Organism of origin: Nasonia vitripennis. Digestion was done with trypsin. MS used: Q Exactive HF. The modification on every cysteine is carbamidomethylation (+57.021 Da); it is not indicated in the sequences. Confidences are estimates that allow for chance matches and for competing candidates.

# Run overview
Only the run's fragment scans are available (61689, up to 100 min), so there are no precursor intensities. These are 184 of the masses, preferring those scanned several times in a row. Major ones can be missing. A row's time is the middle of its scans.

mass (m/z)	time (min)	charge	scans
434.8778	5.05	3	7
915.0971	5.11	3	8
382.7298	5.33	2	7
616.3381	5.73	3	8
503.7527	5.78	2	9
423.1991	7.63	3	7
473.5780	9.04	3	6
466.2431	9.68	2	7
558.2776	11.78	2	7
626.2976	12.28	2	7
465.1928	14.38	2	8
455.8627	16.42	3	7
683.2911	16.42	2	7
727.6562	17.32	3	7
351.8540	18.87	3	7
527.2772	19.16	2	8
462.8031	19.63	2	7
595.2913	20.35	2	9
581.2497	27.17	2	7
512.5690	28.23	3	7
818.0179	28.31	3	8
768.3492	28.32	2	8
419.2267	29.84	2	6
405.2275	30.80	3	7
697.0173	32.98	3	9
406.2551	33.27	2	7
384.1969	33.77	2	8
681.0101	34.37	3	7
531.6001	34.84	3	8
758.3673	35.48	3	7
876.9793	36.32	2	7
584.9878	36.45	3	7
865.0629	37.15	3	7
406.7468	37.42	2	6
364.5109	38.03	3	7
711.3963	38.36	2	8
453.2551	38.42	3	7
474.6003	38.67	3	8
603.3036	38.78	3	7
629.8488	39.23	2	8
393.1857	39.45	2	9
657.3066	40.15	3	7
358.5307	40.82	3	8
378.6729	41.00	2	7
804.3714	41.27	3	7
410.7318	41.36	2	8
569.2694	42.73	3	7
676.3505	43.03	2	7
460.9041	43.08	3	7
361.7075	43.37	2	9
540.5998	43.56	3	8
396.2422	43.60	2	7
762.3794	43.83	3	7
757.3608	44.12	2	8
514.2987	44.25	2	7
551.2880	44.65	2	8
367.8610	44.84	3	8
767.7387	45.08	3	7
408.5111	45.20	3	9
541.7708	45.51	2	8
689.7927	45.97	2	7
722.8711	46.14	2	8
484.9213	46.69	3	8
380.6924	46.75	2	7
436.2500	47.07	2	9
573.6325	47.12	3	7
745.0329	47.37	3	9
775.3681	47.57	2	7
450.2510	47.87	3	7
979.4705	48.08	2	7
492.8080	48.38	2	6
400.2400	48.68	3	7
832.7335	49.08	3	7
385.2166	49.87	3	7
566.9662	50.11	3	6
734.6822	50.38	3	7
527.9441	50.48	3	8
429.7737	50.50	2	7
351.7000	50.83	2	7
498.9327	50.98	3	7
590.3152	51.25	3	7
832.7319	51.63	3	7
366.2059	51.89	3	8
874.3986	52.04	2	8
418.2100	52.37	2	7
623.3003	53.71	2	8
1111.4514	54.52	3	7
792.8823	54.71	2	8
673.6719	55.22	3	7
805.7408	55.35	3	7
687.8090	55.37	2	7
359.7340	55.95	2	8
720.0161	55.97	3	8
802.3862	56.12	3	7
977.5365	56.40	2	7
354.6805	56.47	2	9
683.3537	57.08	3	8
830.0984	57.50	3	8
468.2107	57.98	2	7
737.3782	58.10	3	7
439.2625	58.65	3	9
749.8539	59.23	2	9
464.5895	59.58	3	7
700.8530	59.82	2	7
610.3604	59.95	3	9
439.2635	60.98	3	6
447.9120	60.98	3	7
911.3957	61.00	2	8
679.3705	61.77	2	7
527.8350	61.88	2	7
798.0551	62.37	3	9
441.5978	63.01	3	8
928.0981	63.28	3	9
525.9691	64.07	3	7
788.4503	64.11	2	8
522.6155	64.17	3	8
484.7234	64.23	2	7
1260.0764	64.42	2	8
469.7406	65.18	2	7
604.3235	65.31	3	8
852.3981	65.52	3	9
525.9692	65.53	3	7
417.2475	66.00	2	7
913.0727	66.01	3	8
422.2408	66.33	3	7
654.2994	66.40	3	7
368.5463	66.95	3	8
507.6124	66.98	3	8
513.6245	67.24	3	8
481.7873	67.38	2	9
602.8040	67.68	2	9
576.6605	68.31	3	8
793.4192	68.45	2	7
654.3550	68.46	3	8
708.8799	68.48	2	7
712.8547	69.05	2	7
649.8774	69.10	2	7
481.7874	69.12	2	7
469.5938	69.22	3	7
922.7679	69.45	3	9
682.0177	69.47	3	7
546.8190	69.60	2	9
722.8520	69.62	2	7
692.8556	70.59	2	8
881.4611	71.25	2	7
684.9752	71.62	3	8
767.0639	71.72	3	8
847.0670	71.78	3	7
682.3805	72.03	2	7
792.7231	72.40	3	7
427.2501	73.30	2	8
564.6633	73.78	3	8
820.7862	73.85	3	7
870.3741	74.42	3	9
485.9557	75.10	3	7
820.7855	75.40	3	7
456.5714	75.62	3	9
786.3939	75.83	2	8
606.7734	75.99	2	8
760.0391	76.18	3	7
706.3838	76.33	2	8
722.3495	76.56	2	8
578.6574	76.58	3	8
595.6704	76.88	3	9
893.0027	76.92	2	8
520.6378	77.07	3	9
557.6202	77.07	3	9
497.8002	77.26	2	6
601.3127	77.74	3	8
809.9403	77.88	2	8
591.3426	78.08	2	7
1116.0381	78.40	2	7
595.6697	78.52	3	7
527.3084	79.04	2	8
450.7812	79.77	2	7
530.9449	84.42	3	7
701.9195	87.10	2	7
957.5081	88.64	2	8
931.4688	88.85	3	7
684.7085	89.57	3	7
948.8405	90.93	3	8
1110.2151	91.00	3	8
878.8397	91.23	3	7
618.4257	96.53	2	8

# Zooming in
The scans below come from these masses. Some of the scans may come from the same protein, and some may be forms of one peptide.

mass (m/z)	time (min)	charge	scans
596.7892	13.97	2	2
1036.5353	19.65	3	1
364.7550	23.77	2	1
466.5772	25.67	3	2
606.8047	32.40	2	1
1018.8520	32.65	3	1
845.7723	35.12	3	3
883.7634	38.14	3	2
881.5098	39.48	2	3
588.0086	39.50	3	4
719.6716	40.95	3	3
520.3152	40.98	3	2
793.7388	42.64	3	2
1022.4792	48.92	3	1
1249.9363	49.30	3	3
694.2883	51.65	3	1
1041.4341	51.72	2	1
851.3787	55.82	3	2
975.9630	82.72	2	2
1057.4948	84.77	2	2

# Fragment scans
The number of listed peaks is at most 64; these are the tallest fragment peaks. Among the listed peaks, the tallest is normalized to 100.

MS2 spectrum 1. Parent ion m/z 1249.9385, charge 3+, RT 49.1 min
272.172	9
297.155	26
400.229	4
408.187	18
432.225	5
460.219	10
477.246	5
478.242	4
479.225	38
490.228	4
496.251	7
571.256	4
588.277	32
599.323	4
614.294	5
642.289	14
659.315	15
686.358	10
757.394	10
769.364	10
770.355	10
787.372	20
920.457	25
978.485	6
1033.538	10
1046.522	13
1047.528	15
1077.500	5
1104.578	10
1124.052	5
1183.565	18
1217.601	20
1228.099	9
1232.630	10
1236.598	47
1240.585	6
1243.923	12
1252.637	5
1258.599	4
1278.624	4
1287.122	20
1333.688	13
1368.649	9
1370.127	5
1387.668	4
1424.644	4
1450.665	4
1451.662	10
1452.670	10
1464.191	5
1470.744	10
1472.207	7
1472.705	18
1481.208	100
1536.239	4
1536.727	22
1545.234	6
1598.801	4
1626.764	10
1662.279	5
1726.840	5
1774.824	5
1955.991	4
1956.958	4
Top candidate: QAPQAYQPQYTPQYQTQQQHTQAIYASAQQPR
Posterior probability: 99%
Source protein: Uncharacterized protein (A0A7M7HIP3)
What each peak is: 272.172 y2, 297.155 b3, 400.229 y3, 408.187 b4-NH3, 460.219 int(PQAY), 478.242 b5-H2O, 479.225 b5-NH3, 490.228 int(PQYT), 496.251 b5, 588.277 int(PQAYQ), 599.323 y5, 642.289 b6-NH3, 659.315 b6, 686.358 y6, 757.394 y7, 769.364 b7-H2O, 770.355 b7-NH3, 787.372 b7, 920.457 y8, 978.485 y17^2+, 1033.538 y9, 1104.578 y10, 1124.052 y19^2+, 1183.565 y30^3+, 1228.099 y21-NH3^2+, 1232.630 y11, 1236.598 y21^2+, 1243.923 precursor-H2O^3+, 1258.599 b21^2+, 1278.624 y22-NH3^2+, 1287.122 y22^2+, 1333.688 y12, 1368.649 y23^2+, 1470.744 y13, 1472.207 y25-H2O^2+, 1472.705 y25-NH3^2+, 1481.208 y25^2+, 1536.239 y26-H2O^2+, 1536.727 y26-NH3^2+, 1545.234 y26^2+, 1598.801 y14, 1626.764 y27^2+, 1662.279 y28^2+, 1726.840 y15, 1774.824 y30^2+, 1955.991 y17

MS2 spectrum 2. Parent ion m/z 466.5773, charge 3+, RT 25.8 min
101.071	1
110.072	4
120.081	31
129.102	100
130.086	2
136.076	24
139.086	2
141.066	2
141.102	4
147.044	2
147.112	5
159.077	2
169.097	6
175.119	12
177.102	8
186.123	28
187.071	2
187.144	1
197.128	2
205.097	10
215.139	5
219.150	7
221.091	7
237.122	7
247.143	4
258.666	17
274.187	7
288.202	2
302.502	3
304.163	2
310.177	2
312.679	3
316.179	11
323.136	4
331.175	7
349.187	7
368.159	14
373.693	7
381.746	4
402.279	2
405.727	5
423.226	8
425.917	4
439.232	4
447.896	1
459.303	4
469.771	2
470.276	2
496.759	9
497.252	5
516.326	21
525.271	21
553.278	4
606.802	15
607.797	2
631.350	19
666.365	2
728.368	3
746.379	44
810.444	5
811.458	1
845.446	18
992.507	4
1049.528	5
Top candidate: GKYGFVDDGGKVR
Posterior probability: 99%
Source protein: Uncharacterized protein (A0A7M7HIP3)
What each peak is: 120.081 F immonium, 136.076 Y immonium, 169.097 b2-NH3, 175.119 y1, 177.102 int(GF-CO), 186.123 b2, 205.097 int(GF), 219.150 int(FV-CO), 221.091 int(YG), 247.143 int(FV), 258.666 y5^2+, 274.187 y2, 304.163 int(GFV), 316.179 y6^2+, 331.175 b3-H2O, 349.187 b3, 368.159 int(YGF), 373.693 y7^2+, 402.279 y3, 423.226 y8^2+, 459.303 y4, 496.759 y9^2+, 516.326 y5, 525.271 y10^2+, 553.278 b5, 606.802 y11^2+, 631.350 y6, 728.368 y7-H2O, 746.379 y7, 845.446 y8, 992.507 y9, 1049.528 y10

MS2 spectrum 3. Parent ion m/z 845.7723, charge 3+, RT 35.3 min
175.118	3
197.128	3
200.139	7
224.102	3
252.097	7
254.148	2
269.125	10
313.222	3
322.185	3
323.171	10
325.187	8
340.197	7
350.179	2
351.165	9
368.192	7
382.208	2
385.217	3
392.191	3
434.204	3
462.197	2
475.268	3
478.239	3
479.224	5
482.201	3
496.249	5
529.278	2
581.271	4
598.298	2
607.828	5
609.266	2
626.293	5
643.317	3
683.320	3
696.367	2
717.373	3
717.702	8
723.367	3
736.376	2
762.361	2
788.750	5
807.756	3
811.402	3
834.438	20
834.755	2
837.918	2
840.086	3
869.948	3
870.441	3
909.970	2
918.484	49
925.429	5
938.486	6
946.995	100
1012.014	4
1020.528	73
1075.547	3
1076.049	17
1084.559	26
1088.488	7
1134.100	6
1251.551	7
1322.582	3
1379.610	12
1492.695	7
Top candidate: NGPVQFGPAPVQEHQPRPQPQAR
Posterior probability: 99%
Source protein: Uncharacterized protein (A0A7M7HIP3)
What each peak is: 175.118 y1, 197.128 int(PV), 252.097 b3-NH3, 254.148 int(GPV), 269.125 b3, 323.171 int(PQP), 325.187 int(PVQ), 340.197 a4, 350.179 b4-H2O, 351.165 b4-NH3, 368.192 b4, 382.208 int(GPVQ), 475.268 y8^2+, 478.239 b5-H2O, 479.224 b5-NH3, 496.249 b5, 529.278 int(PVQFG), 607.828 y10^2+, 626.293 b6-NH3, 643.317 b6, 683.320 b7-NH3, 736.376 y12^2+, 788.750 y21^3+, 807.756 y22^3+, 834.438 y14^2+, 840.086 precursor-NH3^3+, 869.948 y15^2+, 909.970 y16-NH3^2+, 918.484 y16^2+, 938.486 y17-NH3^2+, 946.995 y17^2+, 1012.014 y18-NH3^2+, 1020.528 y18^2+, 1075.547 y19-H2O^2+, 1076.049 y19-NH3^2+, 1084.559 y19^2+, 1134.100 y20^2+
Probable co-eluting peptide: AKIGAYYYETNAEAK [z=2] - 200.139 b2, 313.222 b3, 762.361 y7, 925.429 y8, 1088.488 y9, 1251.551 y10, 1322.582 y11, 1379.610 y12, 1492.695 y13

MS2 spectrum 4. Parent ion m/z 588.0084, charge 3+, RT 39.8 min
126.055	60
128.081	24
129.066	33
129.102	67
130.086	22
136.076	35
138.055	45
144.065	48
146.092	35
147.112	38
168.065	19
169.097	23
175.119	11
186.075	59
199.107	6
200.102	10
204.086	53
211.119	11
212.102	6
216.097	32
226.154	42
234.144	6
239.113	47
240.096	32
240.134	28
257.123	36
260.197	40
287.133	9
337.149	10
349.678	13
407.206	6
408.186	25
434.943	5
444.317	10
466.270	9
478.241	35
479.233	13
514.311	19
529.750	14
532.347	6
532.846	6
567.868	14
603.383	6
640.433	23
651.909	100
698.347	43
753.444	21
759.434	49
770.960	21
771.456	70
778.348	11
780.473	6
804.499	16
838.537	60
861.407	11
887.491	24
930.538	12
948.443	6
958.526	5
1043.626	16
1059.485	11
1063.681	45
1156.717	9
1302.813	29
Top candidate: no peptide assigned

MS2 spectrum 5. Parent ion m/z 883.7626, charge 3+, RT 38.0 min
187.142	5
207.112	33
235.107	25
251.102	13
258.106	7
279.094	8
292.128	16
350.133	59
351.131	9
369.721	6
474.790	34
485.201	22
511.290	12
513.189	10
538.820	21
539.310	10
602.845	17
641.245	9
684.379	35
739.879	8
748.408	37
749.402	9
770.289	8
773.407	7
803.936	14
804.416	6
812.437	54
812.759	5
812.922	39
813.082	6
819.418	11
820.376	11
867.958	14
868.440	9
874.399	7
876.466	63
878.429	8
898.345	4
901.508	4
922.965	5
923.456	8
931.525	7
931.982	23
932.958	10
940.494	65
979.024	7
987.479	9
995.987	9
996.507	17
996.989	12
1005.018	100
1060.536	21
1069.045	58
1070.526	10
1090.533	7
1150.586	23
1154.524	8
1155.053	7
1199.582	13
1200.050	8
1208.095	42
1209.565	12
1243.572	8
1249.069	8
Top candidate: YADYQEQQQQYQQPIARPAPAR
Posterior probability: 99%
Source protein: Uncharacterized protein (A0A7M7HIP3)
What each peak is: 207.112 a2, 235.107 b2, 251.102 int(DY-CO), 258.106 int(QE), 279.094 int(DY), 292.128 int(YQ), 350.133 b3, 369.721 y7^2+, 474.790 y9^2+, 538.820 y10^2+, 602.845 y11^2+, 684.379 y12^2+, 748.408 y13^2+, 770.289 b6, 812.437 y14^2+, 867.958 y15-NH3^2+, 876.466 y15^2+, 898.345 b7, 931.982 y16-NH3^2+, 940.494 y16^2+, 996.507 y17-NH3^2+, 1005.018 y17^2+, 1060.536 y18-NH3^2+, 1069.045 y18^2+, 1150.586 y19^2+, 1199.582 y20-NH3^2+, 1208.095 y20^2+

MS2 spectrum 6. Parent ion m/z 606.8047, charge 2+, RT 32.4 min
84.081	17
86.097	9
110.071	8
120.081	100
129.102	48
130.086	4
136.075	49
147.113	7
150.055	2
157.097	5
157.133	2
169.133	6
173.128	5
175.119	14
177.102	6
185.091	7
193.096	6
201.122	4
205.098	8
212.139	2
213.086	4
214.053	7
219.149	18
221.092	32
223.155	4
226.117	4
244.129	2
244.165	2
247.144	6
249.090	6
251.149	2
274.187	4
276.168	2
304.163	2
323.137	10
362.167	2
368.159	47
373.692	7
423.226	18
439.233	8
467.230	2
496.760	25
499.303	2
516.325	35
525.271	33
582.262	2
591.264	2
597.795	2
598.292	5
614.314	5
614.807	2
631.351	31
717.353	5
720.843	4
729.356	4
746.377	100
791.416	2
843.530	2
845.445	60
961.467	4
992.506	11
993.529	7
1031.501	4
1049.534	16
Against scan 2, this peptide measures about 185.12 Da lighter. Shared peaks include that scan's y7, y7^2+, y8, y8^2+, y9, y9^2+, y10 and y10^2+. Moved by the same mass: scan 2's b5 to 368.159 (b3 here).
Top candidate: YGFVDDGGKVR
Posterior probability: 99%
Source protein: Uncharacterized protein (A0A7M7HIP3)
What each peak is: 84.081 K-NH3 immonium, 120.081 F immonium, 136.075 Y immonium, 175.119 y1, 177.102 int(GF-CO), 193.096 a2, 205.098 int(GF), 219.149 int(FV-CO), 221.092 b2, 247.144 int(FV), 274.187 y2, 304.163 int(GFV), 362.167 int(FVD), 368.159 b3, 373.692 y7^2+, 423.226 y8^2+, 439.233 a4, 467.230 b4, 496.760 y9^2+, 516.325 y5, 525.271 y10^2+, 597.795 precursor-H2O^2+, 598.292 precursor-NH3^2+, 631.351 y6, 729.356 y7-NH3, 746.377 y7, 845.445 y8, 992.506 y9, 1049.534 y10

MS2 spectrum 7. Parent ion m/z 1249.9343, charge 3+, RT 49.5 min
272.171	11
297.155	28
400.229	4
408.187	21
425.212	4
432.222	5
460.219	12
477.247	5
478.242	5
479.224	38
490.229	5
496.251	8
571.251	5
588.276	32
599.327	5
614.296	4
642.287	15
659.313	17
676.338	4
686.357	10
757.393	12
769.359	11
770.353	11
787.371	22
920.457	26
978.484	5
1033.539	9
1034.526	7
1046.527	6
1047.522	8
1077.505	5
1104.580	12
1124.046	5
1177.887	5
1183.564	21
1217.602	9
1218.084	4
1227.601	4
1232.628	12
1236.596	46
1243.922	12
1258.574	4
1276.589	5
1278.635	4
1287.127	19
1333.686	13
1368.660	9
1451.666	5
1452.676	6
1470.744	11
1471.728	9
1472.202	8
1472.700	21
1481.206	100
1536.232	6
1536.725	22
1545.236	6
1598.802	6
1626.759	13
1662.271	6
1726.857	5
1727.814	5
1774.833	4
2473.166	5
Same precursor as scan 1 and at about the same time. The peaks in common include scan 1's y21^2+, y22^2+, y23^2+, y25^2+, y26^2+, y27^2+, y30^2+ and y30^3+.
Top candidate: QAPQAYQPQYTPQYQTQQQHTQAIYASAQQPR
Posterior probability: 99%
Source protein: Uncharacterized protein (A0A7M7HIP3)
What each peak is: 272.171 y2, 297.155 b3, 400.229 y3, 408.187 b4-NH3, 425.212 b4, 460.219 int(PQAY), 478.242 b5-H2O, 479.224 b5-NH3, 490.229 int(PQYT), 496.251 b5, 588.276 int(PQAYQ), 599.327 y5, 642.287 b6-NH3, 659.313 b6, 686.357 y6, 757.393 y7, 769.359 b7-H2O, 770.353 b7-NH3, 787.371 b7, 920.457 y8, 978.484 y17^2+, 1033.539 y9, 1104.580 y10, 1124.046 y19^2+, 1183.564 y30^3+, 1227.601 y21-H2O^2+, 1232.628 y11, 1236.596 y21^2+, 1243.922 precursor-H2O^3+, 1258.574 b21^2+, 1276.589 b11, 1287.127 y22^2+, 1333.686 y12, 1368.660 y23^2+, 1470.744 y13, 1472.202 y25-H2O^2+, 1472.700 y25-NH3^2+, 1481.206 y25^2+, 1536.232 y26-H2O^2+, 1536.725 y26-NH3^2+, 1545.236 y26^2+, 1598.802 y14, 1626.759 y27^2+, 1726.857 y15, 1774.833 y30^2+

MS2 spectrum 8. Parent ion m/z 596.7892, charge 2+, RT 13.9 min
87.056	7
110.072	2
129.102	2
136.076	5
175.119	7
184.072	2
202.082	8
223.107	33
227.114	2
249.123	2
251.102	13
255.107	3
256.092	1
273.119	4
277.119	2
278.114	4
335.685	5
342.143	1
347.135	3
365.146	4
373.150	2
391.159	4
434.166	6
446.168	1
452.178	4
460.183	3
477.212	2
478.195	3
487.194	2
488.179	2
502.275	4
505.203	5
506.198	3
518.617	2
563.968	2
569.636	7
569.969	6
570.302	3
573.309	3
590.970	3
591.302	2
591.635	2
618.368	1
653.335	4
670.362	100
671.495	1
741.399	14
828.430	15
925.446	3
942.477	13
Top candidate: SYNSAPAAQQR
Posterior probability: 99%
Source protein: Uncharacterized protein (A0A7M7HIP3)
What each peak is: 87.056 N immonium, 136.076 Y immonium, 175.119 y1, 184.072 int(NS-H2O), 202.082 int(NS), 223.107 a2, 251.102 b2, 255.107 int(NSA-H2O), 273.119 int(NSA), 278.114 int(YN), 335.685 y6^2+, 347.135 b3-H2O, 365.146 b3, 434.166 b4-H2O, 452.178 b4, 502.275 y4, 505.203 b5-H2O, 573.309 y5, 653.335 y6-NH3, 670.362 y6, 741.399 y7, 828.430 y8, 925.446 y9-NH3, 942.477 y9

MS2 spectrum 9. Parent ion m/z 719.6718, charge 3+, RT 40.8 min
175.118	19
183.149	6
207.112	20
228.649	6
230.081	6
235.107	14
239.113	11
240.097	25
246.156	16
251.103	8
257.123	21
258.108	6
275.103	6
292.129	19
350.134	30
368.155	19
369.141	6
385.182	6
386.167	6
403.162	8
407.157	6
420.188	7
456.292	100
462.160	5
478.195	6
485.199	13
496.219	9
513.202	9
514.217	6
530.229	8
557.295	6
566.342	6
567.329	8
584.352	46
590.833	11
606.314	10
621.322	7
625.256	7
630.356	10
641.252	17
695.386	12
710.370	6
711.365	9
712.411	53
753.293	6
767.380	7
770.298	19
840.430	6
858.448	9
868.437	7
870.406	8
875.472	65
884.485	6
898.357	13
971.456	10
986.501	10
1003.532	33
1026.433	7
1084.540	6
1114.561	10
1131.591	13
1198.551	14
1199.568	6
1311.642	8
Relative to scan 5, this peptide measures about 492.27 Da lighter. Shared peaks include that scan's b2, b3, b6 and b7. Shifted by that mass, divided by the ion's charge: scan 5's y9^2+ to 228.649 (y4^2+ here).
Top candidate: YADYQEQQQQYQQPIAR
Posterior probability: 99%
Source protein: Uncharacterized protein (A0A7M7HIP3)
What each peak is: 175.118 y1, 207.112 a2, 228.649 y4^2+, 235.107 b2, 240.097 int(QE-H2O), 246.156 y2, 257.123 int(QQ), 258.108 int(QE), 292.129 int(YQ), 350.134 b3, 368.155 int(QEQ-H2O), 385.182 int(QQQ), 386.167 int(QEQ), 407.157 int(DYQ), 420.188 int(QQY), 456.292 y4, 478.195 int(ADYQ), 485.199 a4, 513.202 b4, 567.329 y5-NH3, 584.352 y5, 641.252 b5, 695.386 y6-NH3, 712.411 y6, 770.298 b6, 858.448 y7-NH3, 875.472 y7, 898.357 b7, 986.501 y8-NH3, 1003.532 y8, 1114.561 y9-NH3, 1131.591 y9

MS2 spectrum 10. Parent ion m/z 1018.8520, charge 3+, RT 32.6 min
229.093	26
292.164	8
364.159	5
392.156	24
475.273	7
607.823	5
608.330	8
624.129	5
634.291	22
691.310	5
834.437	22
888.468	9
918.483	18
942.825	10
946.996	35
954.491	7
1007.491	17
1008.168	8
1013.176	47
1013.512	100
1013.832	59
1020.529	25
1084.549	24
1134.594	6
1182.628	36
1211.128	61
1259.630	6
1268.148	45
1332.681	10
Against scan 3, this peptide measures about 519.24 Da heavier. The peaks in common include that scan's y8^2+, y10^2+, y14^2+, y16^2+, y17^2+, y18^2+ and y19^2+.
Top candidate: NNYKNGPVQFGPAPVQEHQPRPQPQAR
Posterior probability: 90%
Source protein: Uncharacterized protein (A0A7M7HIP3)
What each peak is: 229.093 b2, 292.164 int(YK), 364.159 a3, 392.156 b3, 475.273 y8^2+, 607.823 y10^2+, 634.291 b5, 691.310 b6, 834.437 y14^2+, 888.468 y24^3+, 918.483 y16^2+, 942.825 y25^3+, 946.996 y17^2+, 1013.176 precursor-NH3^3+, 1013.512 precursor-NH3^3+ 13C, 1020.529 y18^2+, 1084.549 y19^2+, 1182.628 y21^2+, 1211.128 y22^2+, 1259.630 y23-NH3^2+, 1268.148 y23^2+

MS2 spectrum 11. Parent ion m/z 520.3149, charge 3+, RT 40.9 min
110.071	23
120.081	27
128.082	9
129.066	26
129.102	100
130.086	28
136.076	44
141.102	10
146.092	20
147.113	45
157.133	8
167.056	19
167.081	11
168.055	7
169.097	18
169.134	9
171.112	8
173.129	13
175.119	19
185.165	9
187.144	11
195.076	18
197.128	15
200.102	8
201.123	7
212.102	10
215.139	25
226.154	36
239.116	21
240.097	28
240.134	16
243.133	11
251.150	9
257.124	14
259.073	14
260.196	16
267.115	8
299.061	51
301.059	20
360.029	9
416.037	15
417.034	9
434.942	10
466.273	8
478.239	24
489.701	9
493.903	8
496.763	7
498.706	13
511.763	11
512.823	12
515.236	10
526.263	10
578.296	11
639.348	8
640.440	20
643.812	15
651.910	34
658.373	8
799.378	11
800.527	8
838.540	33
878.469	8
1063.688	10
Top candidate: QQPAAPKPTPVAILK
Posterior probability: 99%
Source protein: Uncharacterized protein (A0A7M7HIP3)
What each peak is: 129.102 y1-H2O, 130.086 y1-NH3, 147.113 y1, 187.144 y3^2+, 239.116 b2-H2O, 240.097 b2-NH3, 240.134 int(PAA), 257.124 b2, 260.196 y2, 434.942 y13^3+, 478.239 b5-H2O, 640.440 y6, 651.910 y13^2+, 838.540 y8, 1063.688 y10

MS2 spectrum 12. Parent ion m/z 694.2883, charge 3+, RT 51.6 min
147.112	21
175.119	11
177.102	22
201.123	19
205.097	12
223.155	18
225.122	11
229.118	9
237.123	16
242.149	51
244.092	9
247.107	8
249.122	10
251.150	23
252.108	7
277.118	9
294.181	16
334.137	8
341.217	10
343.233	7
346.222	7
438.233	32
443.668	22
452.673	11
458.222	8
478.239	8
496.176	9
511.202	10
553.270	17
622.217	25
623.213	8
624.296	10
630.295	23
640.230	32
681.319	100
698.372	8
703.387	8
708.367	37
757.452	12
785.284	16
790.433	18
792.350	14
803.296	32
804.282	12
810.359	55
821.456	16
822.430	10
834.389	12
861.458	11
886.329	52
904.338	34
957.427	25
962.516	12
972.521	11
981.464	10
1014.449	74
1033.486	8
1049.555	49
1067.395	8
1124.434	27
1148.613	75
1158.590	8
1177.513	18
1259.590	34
Top candidate: HNEDGSYTYGFEGADGSFK
Posterior probability: 99%
Source protein: Uncharacterized protein (A0A7M7HIP3)
What each peak is: 147.112 y1, 177.102 int(GF-CO), 205.097 int(GF), 244.092 int(NE), 249.122 int(FE-CO), 252.108 b2, 277.118 int(FE), 294.181 y2, 334.137 int(GFE), 438.233 y4, 443.668 b8-H2O^2+, 452.673 b8^2+, 496.176 b4, 622.217 b6-H2O, 624.296 y6, 640.230 b6, 681.319 y7, 785.284 b7-H2O, 792.350 y8-H2O, 803.296 b7, 810.359 y8, 886.329 b8-H2O, 904.338 b8, 957.427 y9, 1014.449 y10, 1067.395 b9, 1177.513 y11

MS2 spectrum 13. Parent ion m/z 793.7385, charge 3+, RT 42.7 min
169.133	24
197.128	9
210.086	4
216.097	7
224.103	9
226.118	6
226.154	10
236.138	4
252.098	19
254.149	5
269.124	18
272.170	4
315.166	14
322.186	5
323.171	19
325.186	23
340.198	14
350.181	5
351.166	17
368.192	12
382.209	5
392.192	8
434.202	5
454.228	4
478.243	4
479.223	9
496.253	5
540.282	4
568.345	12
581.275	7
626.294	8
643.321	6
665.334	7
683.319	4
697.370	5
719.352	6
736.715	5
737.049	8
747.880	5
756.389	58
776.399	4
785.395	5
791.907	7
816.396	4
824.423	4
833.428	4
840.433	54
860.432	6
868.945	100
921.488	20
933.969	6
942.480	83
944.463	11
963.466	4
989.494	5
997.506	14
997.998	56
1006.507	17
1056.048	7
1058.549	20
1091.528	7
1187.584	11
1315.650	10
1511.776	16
Relative to scan 3, this peptide measures about 156.10 Da lighter. Recurring here: scan 3's b3, b4, b5 and b6. Moved by the same mass, divided by the ion's charge: scan 3's y14^2+ to 756.389 (y13^2+ here), y15^2+ to 791.907 (y14^2+ here), y16^2+ to 840.433 (y15^2+ here), y17^2+ to 868.945 (y16^2+ here), y18^2+ to 942.480 (y17^2+ here).
Top candidate: NGPVQFGPAPVQEHQPRPQPQA
Posterior probability: 99%
Source protein: Uncharacterized protein (A0A7M7HIP3)
What each peak is: 169.133 int(PV-CO), 197.128 int(PV), 226.118 int(QP), 252.098 b3-NH3, 254.149 int(GPV), 269.124 b3, 315.166 y3, 323.171 int(PQP), 325.186 int(PVQ), 340.198 a4, 350.181 b4-H2O, 351.166 b4-NH3, 368.192 b4, 382.209 int(GPVQ), 454.228 int(PVQE), 478.243 b5-H2O, 479.223 b5-NH3, 496.253 b5, 540.282 y5, 626.294 b6-NH3, 643.321 b6, 683.319 b7-NH3, 719.352 int(PVQEHQ), 736.715 y20^3+, 737.049 y20^3+ 13C, 747.880 y13-NH3^2+, 756.389 y13^2+, 776.399 y7-NH3, 791.907 y14^2+, 840.433 y15^2+, 860.432 y16-NH3^2+, 868.945 y16^2+, 921.488 y8, 933.969 y17-NH3^2+, 942.480 y17^2+, 997.506 y18-H2O^2+, 997.998 y18-NH3^2+, 1006.507 y18^2+, 1056.048 y19^2+, 1058.549 y9, 1187.584 y10, 1315.650 y11, 1511.776 y13

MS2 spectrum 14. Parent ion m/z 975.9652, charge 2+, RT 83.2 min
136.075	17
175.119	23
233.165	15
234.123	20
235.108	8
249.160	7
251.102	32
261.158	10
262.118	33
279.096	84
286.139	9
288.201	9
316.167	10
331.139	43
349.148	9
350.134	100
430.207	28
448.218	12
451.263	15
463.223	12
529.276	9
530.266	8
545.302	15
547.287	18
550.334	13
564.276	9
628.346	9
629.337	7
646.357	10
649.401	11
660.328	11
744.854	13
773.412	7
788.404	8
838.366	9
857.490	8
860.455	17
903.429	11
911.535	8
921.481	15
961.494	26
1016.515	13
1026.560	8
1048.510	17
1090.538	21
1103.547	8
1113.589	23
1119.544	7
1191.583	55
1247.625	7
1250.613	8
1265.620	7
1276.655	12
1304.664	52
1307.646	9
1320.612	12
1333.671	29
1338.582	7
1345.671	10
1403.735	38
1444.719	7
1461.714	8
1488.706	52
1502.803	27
Top candidate: DYALPAGGSAPLHDISFGY
Posterior probability: 90%
Source protein: Uncharacterized protein (A0A7M7HIP3)
What each peak is: 136.075 Y immonium, 251.102 a2, 279.096 b2, 350.134 b3, 463.223 b4, 744.854 y15^2+, 838.366 y7, 903.429 b10, 1048.510 y9, 1119.544 y10, 1250.613 b13, 1320.612 y13, 1488.706 y15

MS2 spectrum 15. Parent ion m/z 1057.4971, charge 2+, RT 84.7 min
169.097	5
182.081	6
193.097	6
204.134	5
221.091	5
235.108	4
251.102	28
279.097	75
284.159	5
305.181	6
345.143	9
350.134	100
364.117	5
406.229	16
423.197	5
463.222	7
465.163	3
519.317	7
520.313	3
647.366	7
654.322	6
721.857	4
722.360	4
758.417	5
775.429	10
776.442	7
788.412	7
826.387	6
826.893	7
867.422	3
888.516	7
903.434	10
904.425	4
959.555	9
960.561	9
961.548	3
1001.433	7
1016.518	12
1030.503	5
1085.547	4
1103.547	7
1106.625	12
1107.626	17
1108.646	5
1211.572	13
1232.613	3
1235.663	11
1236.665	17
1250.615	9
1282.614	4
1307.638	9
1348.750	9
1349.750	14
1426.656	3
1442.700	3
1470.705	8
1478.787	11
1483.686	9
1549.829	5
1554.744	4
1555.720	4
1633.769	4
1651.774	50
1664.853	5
Compared with scan 14, this peptide measures about 163.06 Da heavier. Shared peaks include scan 14's b2, b3, b4 and b13. Shifted by that mass: that scan's y7 to 1001.433 (y8 here), y9 to 1211.572 (y10 here), y10 to 1282.614 (y11 here), y13 to 1483.686 (y14 here), y15 to 1651.774 (y16 here).
Top candidate: DYALPAGGSAPLHDISFGYY
Posterior probability: 99%
Source protein: Uncharacterized protein (A0A7M7HIP3)
What each peak is: 169.097 int(PA), 182.081 y1, 193.097 int(GY-CO), 221.091 int(GY), 235.108 int(YA), 251.102 a2, 279.097 b2, 345.143 y2, 350.134 b3, 463.222 b4, 826.387 y16^2+, 826.893 y16^2+ 13C, 1001.433 y8, 1211.572 y10, 1232.613 b13-H2O, 1250.615 b13, 1282.614 y11, 1426.656 y13, 1483.686 y14, 1633.769 y16-H2O, 1651.774 y16
Probable co-eluting peptide: VTTM(ox)DAELEFAIQQITTGK [z=2] - 204.134 y2, 305.181 y3, 406.229 y4, 519.317 y5, 775.429 y7, 888.516 y8, 959.555 y9, 1106.625 y10, 1235.663 y11, 1348.750 y12

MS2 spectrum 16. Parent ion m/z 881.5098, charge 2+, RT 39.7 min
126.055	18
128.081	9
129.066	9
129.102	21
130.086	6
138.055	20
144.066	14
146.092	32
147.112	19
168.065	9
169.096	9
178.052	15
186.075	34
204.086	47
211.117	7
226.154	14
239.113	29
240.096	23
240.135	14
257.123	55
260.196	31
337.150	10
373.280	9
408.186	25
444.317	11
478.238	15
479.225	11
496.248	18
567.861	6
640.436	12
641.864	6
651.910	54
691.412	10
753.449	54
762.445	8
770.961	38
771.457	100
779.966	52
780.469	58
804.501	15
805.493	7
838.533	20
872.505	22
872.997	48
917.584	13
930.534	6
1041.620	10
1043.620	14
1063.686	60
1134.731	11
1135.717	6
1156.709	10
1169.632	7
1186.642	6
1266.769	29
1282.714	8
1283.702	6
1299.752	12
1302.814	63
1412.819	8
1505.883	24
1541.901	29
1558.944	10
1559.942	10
Top candidate: QQPAAPKPT(O-HexNAc1)PVAILK
Posterior probability: 90%
Source protein: Uncharacterized protein (A0A7M7HIP3)
What each peak is: 129.102 y1-H2O, 130.086 y1-NH3, 138.055 ox HexNAc fragment, 144.066 ox HexNAc fragment, 147.112 y1, 168.065 ox HexNAc-2H2O, 169.096 int(PA), 186.075 ox HexNAc-H2O, 204.086 ox HexNAc, 226.154 int(PK), 239.113 b2-H2O, 240.096 b2-NH3, 240.135 int(PAA), 257.123 b2, 260.196 y2, 337.150 b3-NH3, 373.280 y3, 408.186 b4-NH3, 444.317 y4, 478.238 b5-H2O, 479.225 b5-NH3, 496.248 b5, 567.861 y11^2+, 640.436 y6, 641.864 b13-NH3^2+, 651.910 y13^2+, 779.966 Y0^2+, 780.469 Y0^2+ 13C, 838.533 y8, 1063.686 y10, 1134.731 y11, 1169.632 b12-NH3, 1186.642 b12, 1282.714 b13-NH3, 1299.752 b13, 1302.814 y13, 1412.819 b14, 1558.944 Y0, 1559.942 Y0 13C

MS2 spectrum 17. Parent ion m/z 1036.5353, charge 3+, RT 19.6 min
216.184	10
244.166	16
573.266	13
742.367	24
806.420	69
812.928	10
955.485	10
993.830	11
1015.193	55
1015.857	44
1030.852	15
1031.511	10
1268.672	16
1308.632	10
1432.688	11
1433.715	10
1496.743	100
Top candidate: unknown

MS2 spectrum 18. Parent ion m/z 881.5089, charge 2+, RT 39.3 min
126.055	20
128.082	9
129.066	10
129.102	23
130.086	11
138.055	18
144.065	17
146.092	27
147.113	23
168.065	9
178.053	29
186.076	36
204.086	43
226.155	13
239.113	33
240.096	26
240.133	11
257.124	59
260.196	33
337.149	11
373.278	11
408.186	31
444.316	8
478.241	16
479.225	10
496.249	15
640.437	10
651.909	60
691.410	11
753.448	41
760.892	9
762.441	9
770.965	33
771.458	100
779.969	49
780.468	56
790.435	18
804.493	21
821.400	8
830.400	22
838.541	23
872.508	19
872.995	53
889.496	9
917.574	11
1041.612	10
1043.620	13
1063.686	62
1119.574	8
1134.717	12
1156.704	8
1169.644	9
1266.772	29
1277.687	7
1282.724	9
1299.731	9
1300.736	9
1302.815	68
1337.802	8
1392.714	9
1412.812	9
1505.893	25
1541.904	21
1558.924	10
Top candidate: QQPAAPKPT(O-HexNAc1)PVAILK
Posterior probability: 90%
Source protein: Uncharacterized protein (A0A7M7HIP3)
What each peak is: 129.102 y1-H2O, 130.086 y1-NH3, 138.055 ox HexNAc fragment, 144.065 ox HexNAc fragment, 147.113 y1, 168.065 ox HexNAc-2H2O, 186.076 ox HexNAc-H2O, 204.086 ox HexNAc, 226.155 int(PK), 239.113 b2-H2O, 240.096 b2-NH3, 240.133 int(PAA), 257.124 b2, 260.196 y2, 337.149 b3-NH3, 373.278 y3, 408.186 b4-NH3, 444.316 y4, 478.241 b5-H2O, 479.225 b5-NH3, 496.249 b5, 640.437 y6, 651.909 y13^2+, 779.969 Y0^2+, 780.468 Y0^2+ 13C, 838.541 y8, 1063.686 y10, 1134.717 y11, 1169.644 b12-NH3, 1282.724 b13-NH3, 1299.731 b13, 1300.736 b13 13C, 1302.815 y13, 1412.812 b14, 1558.924 Y0

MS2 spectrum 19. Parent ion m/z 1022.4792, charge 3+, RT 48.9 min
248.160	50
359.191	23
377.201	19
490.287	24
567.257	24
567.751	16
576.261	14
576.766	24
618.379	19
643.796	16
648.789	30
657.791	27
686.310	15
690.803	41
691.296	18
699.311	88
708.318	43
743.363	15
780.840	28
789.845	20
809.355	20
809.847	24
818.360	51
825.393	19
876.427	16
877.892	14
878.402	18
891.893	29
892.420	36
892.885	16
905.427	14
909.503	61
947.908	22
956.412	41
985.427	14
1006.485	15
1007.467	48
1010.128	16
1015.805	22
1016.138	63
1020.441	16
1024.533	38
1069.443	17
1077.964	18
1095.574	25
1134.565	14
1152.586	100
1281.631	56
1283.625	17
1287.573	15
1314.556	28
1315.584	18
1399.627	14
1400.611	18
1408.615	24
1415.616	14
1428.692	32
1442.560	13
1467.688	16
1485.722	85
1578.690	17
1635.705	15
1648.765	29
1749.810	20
Top candidate: QINRHNEDGSYTYGFEGADGSFKIETK picked at isotope +2
Posterior probability: 95%
Source protein: Uncharacterized protein (A0A7M7HIP3)
What each peak is: 248.160 y2, 359.191 y3-H2O, 377.201 y3, 490.287 y4, 567.257 b10-H2O^2+, 567.751 b10-NH3^2+, 576.261 b10^2+, 576.766 b10^2+ 13C, 618.379 y5, 648.789 b11-H2O^2+, 657.791 b11^2+, 699.311 b12-H2O^2+, 708.318 b12^2+, 743.363 y14^2+, 780.840 b13-H2O^2+, 789.845 b13^2+, 809.355 b14-H2O^2+, 809.847 b14-NH3^2+, 818.360 b14^2+, 891.893 b15^2+, 909.503 y8, 947.908 b16-NH3^2+, 956.412 b16^2+, 1007.467 b8, 1015.805 precursor-H2O^3+, 1016.138 precursor-NH3^3+, 1020.441 b18^2+, 1024.533 y9, 1069.443 b19-NH3^2+, 1077.964 b19^2+, 1095.574 y10, 1134.565 y11-H2O, 1152.586 y11, 1281.631 y12, 1287.573 b23^2+, 1314.556 b11, 1399.627 b25-H2O^2+, 1408.615 b25^2+, 1415.616 b12, 1428.692 y13, 1467.688 y14-H2O, 1485.722 y14, 1578.690 b13, 1635.705 b14, 1648.765 y15, 1749.810 y16

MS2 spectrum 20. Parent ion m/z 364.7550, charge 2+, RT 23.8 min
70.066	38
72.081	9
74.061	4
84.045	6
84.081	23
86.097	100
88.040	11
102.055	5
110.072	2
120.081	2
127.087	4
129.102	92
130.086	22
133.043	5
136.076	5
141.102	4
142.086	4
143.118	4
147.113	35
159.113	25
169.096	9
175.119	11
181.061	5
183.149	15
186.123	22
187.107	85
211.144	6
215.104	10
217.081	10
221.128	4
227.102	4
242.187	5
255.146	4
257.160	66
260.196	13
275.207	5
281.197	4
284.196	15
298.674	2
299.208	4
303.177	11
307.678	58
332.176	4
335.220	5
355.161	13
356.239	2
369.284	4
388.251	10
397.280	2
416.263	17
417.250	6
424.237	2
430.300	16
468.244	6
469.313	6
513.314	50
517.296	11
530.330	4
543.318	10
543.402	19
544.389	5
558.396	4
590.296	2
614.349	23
Top candidate: GKLGLIK
Posterior probability: 60%
What each peak is: 84.081 K-NH3 immonium, 86.097 L/I immonium, 129.102 y1-H2O, 130.086 y1-NH3, 147.113 y1, 169.096 b2-NH3, 186.123 b2, 242.187 y2-H2O, 260.196 y2, 281.197 b3-H2O, 284.196 int(LGL), 299.208 b3, 356.239 precursor-NH3^2+, 397.280 int(LGLI), 430.300 y4, 469.313 b5

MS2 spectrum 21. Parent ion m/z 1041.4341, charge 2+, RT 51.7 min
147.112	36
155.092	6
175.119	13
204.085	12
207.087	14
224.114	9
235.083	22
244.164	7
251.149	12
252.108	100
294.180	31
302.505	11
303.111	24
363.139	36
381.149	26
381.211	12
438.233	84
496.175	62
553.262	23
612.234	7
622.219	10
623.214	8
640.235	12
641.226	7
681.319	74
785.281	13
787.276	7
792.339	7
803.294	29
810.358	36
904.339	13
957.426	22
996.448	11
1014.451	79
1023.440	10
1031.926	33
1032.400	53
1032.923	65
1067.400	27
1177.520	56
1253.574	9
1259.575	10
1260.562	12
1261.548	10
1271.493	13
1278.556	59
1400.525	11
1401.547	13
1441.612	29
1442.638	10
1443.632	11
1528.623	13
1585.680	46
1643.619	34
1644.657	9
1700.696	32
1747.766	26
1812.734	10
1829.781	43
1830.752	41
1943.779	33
Top candidate: HNEDGSYTYGFEGADGSFK picked at isotope +1
Posterior probability: 99%
Source protein: Uncharacterized protein (A0A7M7HIP3)
What each peak is: 147.112 y1, 224.114 a2, 235.083 b2-NH3, 252.108 b2, 294.180 y2, 363.139 b3-H2O, 381.149 b3, 381.211 y3, 438.233 y4, 496.175 b4, 553.262 y5, 612.234 a6, 622.219 b6-H2O, 640.235 b6, 681.319 y7, 785.281 b7-H2O, 792.339 y8-H2O, 803.294 b7, 810.358 y8, 904.339 b8, 957.426 y9, 996.448 y10-H2O, 1014.451 y10, 1031.926 precursor-H2O^2+, 1032.400 precursor-NH3^2+, 1067.400 b9, 1177.520 y11, 1260.562 y12-H2O, 1261.548 y12-NH3, 1271.493 b11, 1278.556 y12, 1400.525 b12, 1441.612 y13, 1585.680 y15, 1643.619 b15, 1700.696 y16, 1812.734 y17-NH3, 1943.779 y18

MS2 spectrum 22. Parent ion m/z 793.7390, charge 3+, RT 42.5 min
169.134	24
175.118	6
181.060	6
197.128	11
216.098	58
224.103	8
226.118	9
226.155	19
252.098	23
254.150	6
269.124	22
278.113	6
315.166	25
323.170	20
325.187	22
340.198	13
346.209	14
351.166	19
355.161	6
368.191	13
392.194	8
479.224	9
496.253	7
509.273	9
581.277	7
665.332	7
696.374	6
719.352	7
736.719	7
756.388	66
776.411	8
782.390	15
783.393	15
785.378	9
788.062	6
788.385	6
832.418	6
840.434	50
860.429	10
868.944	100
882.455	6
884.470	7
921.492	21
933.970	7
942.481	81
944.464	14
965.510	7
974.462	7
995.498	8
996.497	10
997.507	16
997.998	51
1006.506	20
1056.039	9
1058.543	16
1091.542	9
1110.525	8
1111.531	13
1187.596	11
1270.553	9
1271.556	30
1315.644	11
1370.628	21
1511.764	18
The same precursor as scan 13 and at about the same time. The peaks in common include that scan's y11, y13, y13^2+, y15^2+, y16^2+, y17^2+, y18^2+ and y19^2+.
Top candidate: NGPVQFGPAPVQEHQPRPQPQA
Posterior probability: 99%
Source protein: Uncharacterized protein (A0A7M7HIP3)
What each peak is: 169.134 int(PV-CO), 197.128 int(PV), 226.118 int(QP), 252.098 b3-NH3, 254.150 int(GPV), 269.124 b3, 315.166 y3, 323.170 int(PQP), 325.187 int(PVQ), 340.198 a4, 351.166 b4-NH3, 368.191 b4, 479.224 b5-NH3, 496.253 b5, 696.374 y6, 756.388 y13^2+, 776.411 y7-NH3, 783.393 y14-NH3^2+, 785.378 b15-NH3^2+, 788.062 precursor-NH3^3+, 840.434 y15^2+, 860.429 y16-NH3^2+, 868.944 y16^2+, 921.492 y8, 933.970 y17-NH3^2+, 942.481 y17^2+, 997.507 y18-H2O^2+, 997.998 y18-NH3^2+, 1006.506 y18^2+, 1056.039 y19^2+, 1058.543 y9, 1187.596 y10, 1315.644 y11, 1511.764 y13

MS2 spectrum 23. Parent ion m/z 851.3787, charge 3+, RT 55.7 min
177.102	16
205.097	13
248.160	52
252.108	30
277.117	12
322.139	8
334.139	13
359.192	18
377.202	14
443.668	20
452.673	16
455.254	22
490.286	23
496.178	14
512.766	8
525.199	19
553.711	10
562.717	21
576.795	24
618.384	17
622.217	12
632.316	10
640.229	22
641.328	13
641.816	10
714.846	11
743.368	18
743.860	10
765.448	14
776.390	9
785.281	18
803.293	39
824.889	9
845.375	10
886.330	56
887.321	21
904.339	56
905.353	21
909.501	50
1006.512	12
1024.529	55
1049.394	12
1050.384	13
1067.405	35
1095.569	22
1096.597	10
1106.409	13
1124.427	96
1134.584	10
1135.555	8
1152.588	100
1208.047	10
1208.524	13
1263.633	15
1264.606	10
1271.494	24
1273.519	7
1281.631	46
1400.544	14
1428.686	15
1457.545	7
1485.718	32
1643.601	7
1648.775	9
Relative to scan 12, this peptide measures about 471.27 Da heavier. Shared peaks include scan 12's b2, b4, b6, b7, b8, b8^2+ and b9. Moved by the same mass: scan 12's y1 to 618.384 (y5 here), y2 to 765.448 (y6 here), y4 to 909.501 (y8 here), y6 to 1095.569 (y10 here), y7 to 1152.588 (y11 here).
Top candidate: HNEDGSYTYGFEGADGSFKIETK
Posterior probability: 99%
Source protein: Uncharacterized protein (A0A7M7HIP3)
What each peak is: 177.102 int(GF-CO), 205.097 int(GF), 248.160 y2, 252.108 b2, 277.117 int(FE), 322.139 int(TYG), 334.139 int(GFE), 359.192 y3-H2O, 377.202 y3, 443.668 b8-H2O^2+, 452.673 b8^2+, 455.254 y8^2+, 490.286 y4, 496.178 b4, 512.766 y9^2+, 525.199 b9-H2O^2+, 553.711 b10-H2O^2+, 562.717 b10^2+, 576.795 y11^2+, 618.384 y5, 622.217 b6-H2O, 632.316 y12-H2O^2+, 640.229 b6, 641.328 y12^2+, 714.846 y13^2+, 743.368 y14^2+, 765.448 y6, 785.281 b7-H2O, 803.293 b7, 824.889 y15^2+, 845.375 precursor-H2O^3+, 886.330 b8-H2O, 887.321 b8-NH3, 904.339 b8, 909.501 y8, 1006.512 y9-H2O, 1024.529 y9, 1049.394 b9-H2O, 1050.384 b9-NH3, 1067.405 b9, 1095.569 y10, 1106.409 b10-H2O, 1124.427 b10, 1134.584 y11-H2O, 1135.555 y11-NH3, 1152.588 y11, 1208.047 y22^2+, 1263.633 y12-H2O, 1264.606 y12-NH3, 1271.494 b11, 1281.631 y12, 1400.544 b12, 1428.686 y13, 1457.545 b13, 1485.718 y14, 1643.601 b15, 1648.775 y15

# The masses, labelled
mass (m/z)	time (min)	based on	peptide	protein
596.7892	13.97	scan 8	SYNSAPAAQQR	Uncharacterized protein (A0A7M7HIP3)
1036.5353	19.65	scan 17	unknown	-
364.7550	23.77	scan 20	GKLGLIK (uncertain)	-
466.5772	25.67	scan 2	GKYGFVDDGGKVR	Uncharacterized protein (A0A7M7HIP3)
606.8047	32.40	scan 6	YGFVDDGGKVR	Uncharacterized protein (A0A7M7HIP3)
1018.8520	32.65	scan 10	NNYKNGPVQFGPAPVQEHQPRPQPQAR	Uncharacterized protein (A0A7M7HIP3)
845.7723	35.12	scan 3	NGPVQFGPAPVQEHQPRPQPQAR	Uncharacterized protein (A0A7M7HIP3)
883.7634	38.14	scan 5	YADYQEQQQQYQQPIARPAPAR	Uncharacterized protein (A0A7M7HIP3)
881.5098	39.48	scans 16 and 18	QQPAAPKPT(O-HexNAc1)PVAILK	Uncharacterized protein (A0A7M7HIP3)
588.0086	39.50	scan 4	unknown	-
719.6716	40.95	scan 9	YADYQEQQQQYQQPIAR	Uncharacterized protein (A0A7M7HIP3)
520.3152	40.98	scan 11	QQPAAPKPTPVAILK	Uncharacterized protein (A0A7M7HIP3)
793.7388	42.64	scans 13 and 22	NGPVQFGPAPVQEHQPRPQPQA	Uncharacterized protein (A0A7M7HIP3)
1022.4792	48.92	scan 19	QINRHNEDGSYTYGFEGADGSFKIETK picked at isotope +2	Uncharacterized protein (A0A7M7HIP3)
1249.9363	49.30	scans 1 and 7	QAPQAYQPQYTPQYQTQQQHTQAIYASAQQPR	Uncharacterized protein (A0A7M7HIP3)
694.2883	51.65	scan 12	HNEDGSYTYGFEGADGSFK	Uncharacterized protein (A0A7M7HIP3)
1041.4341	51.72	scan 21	HNEDGSYTYGFEGADGSFK picked at isotope +1	Uncharacterized protein (A0A7M7HIP3)
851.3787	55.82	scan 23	HNEDGSYTYGFEGADGSFKIETK	Uncharacterized protein (A0A7M7HIP3)
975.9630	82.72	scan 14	DYALPAGGSAPLHDISFGY	Uncharacterized protein (A0A7M7HIP3)
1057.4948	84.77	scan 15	DYALPAGGSAPLHDISFGYY	Uncharacterized protein (A0A7M7HIP3)

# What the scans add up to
- Scans 1, 2, 3, 5, 6, 7, 8, 9, 10, 11, 12, 13, 14, 15, 16, 18, 19, 21, 22 and 23: 15 peptides of Uncharacterized protein (A0A7M7HIP3). These scans cover residues 54-106, 114-126, 166-187, 202-233, 277-303 and 316-335 of its 335 residues.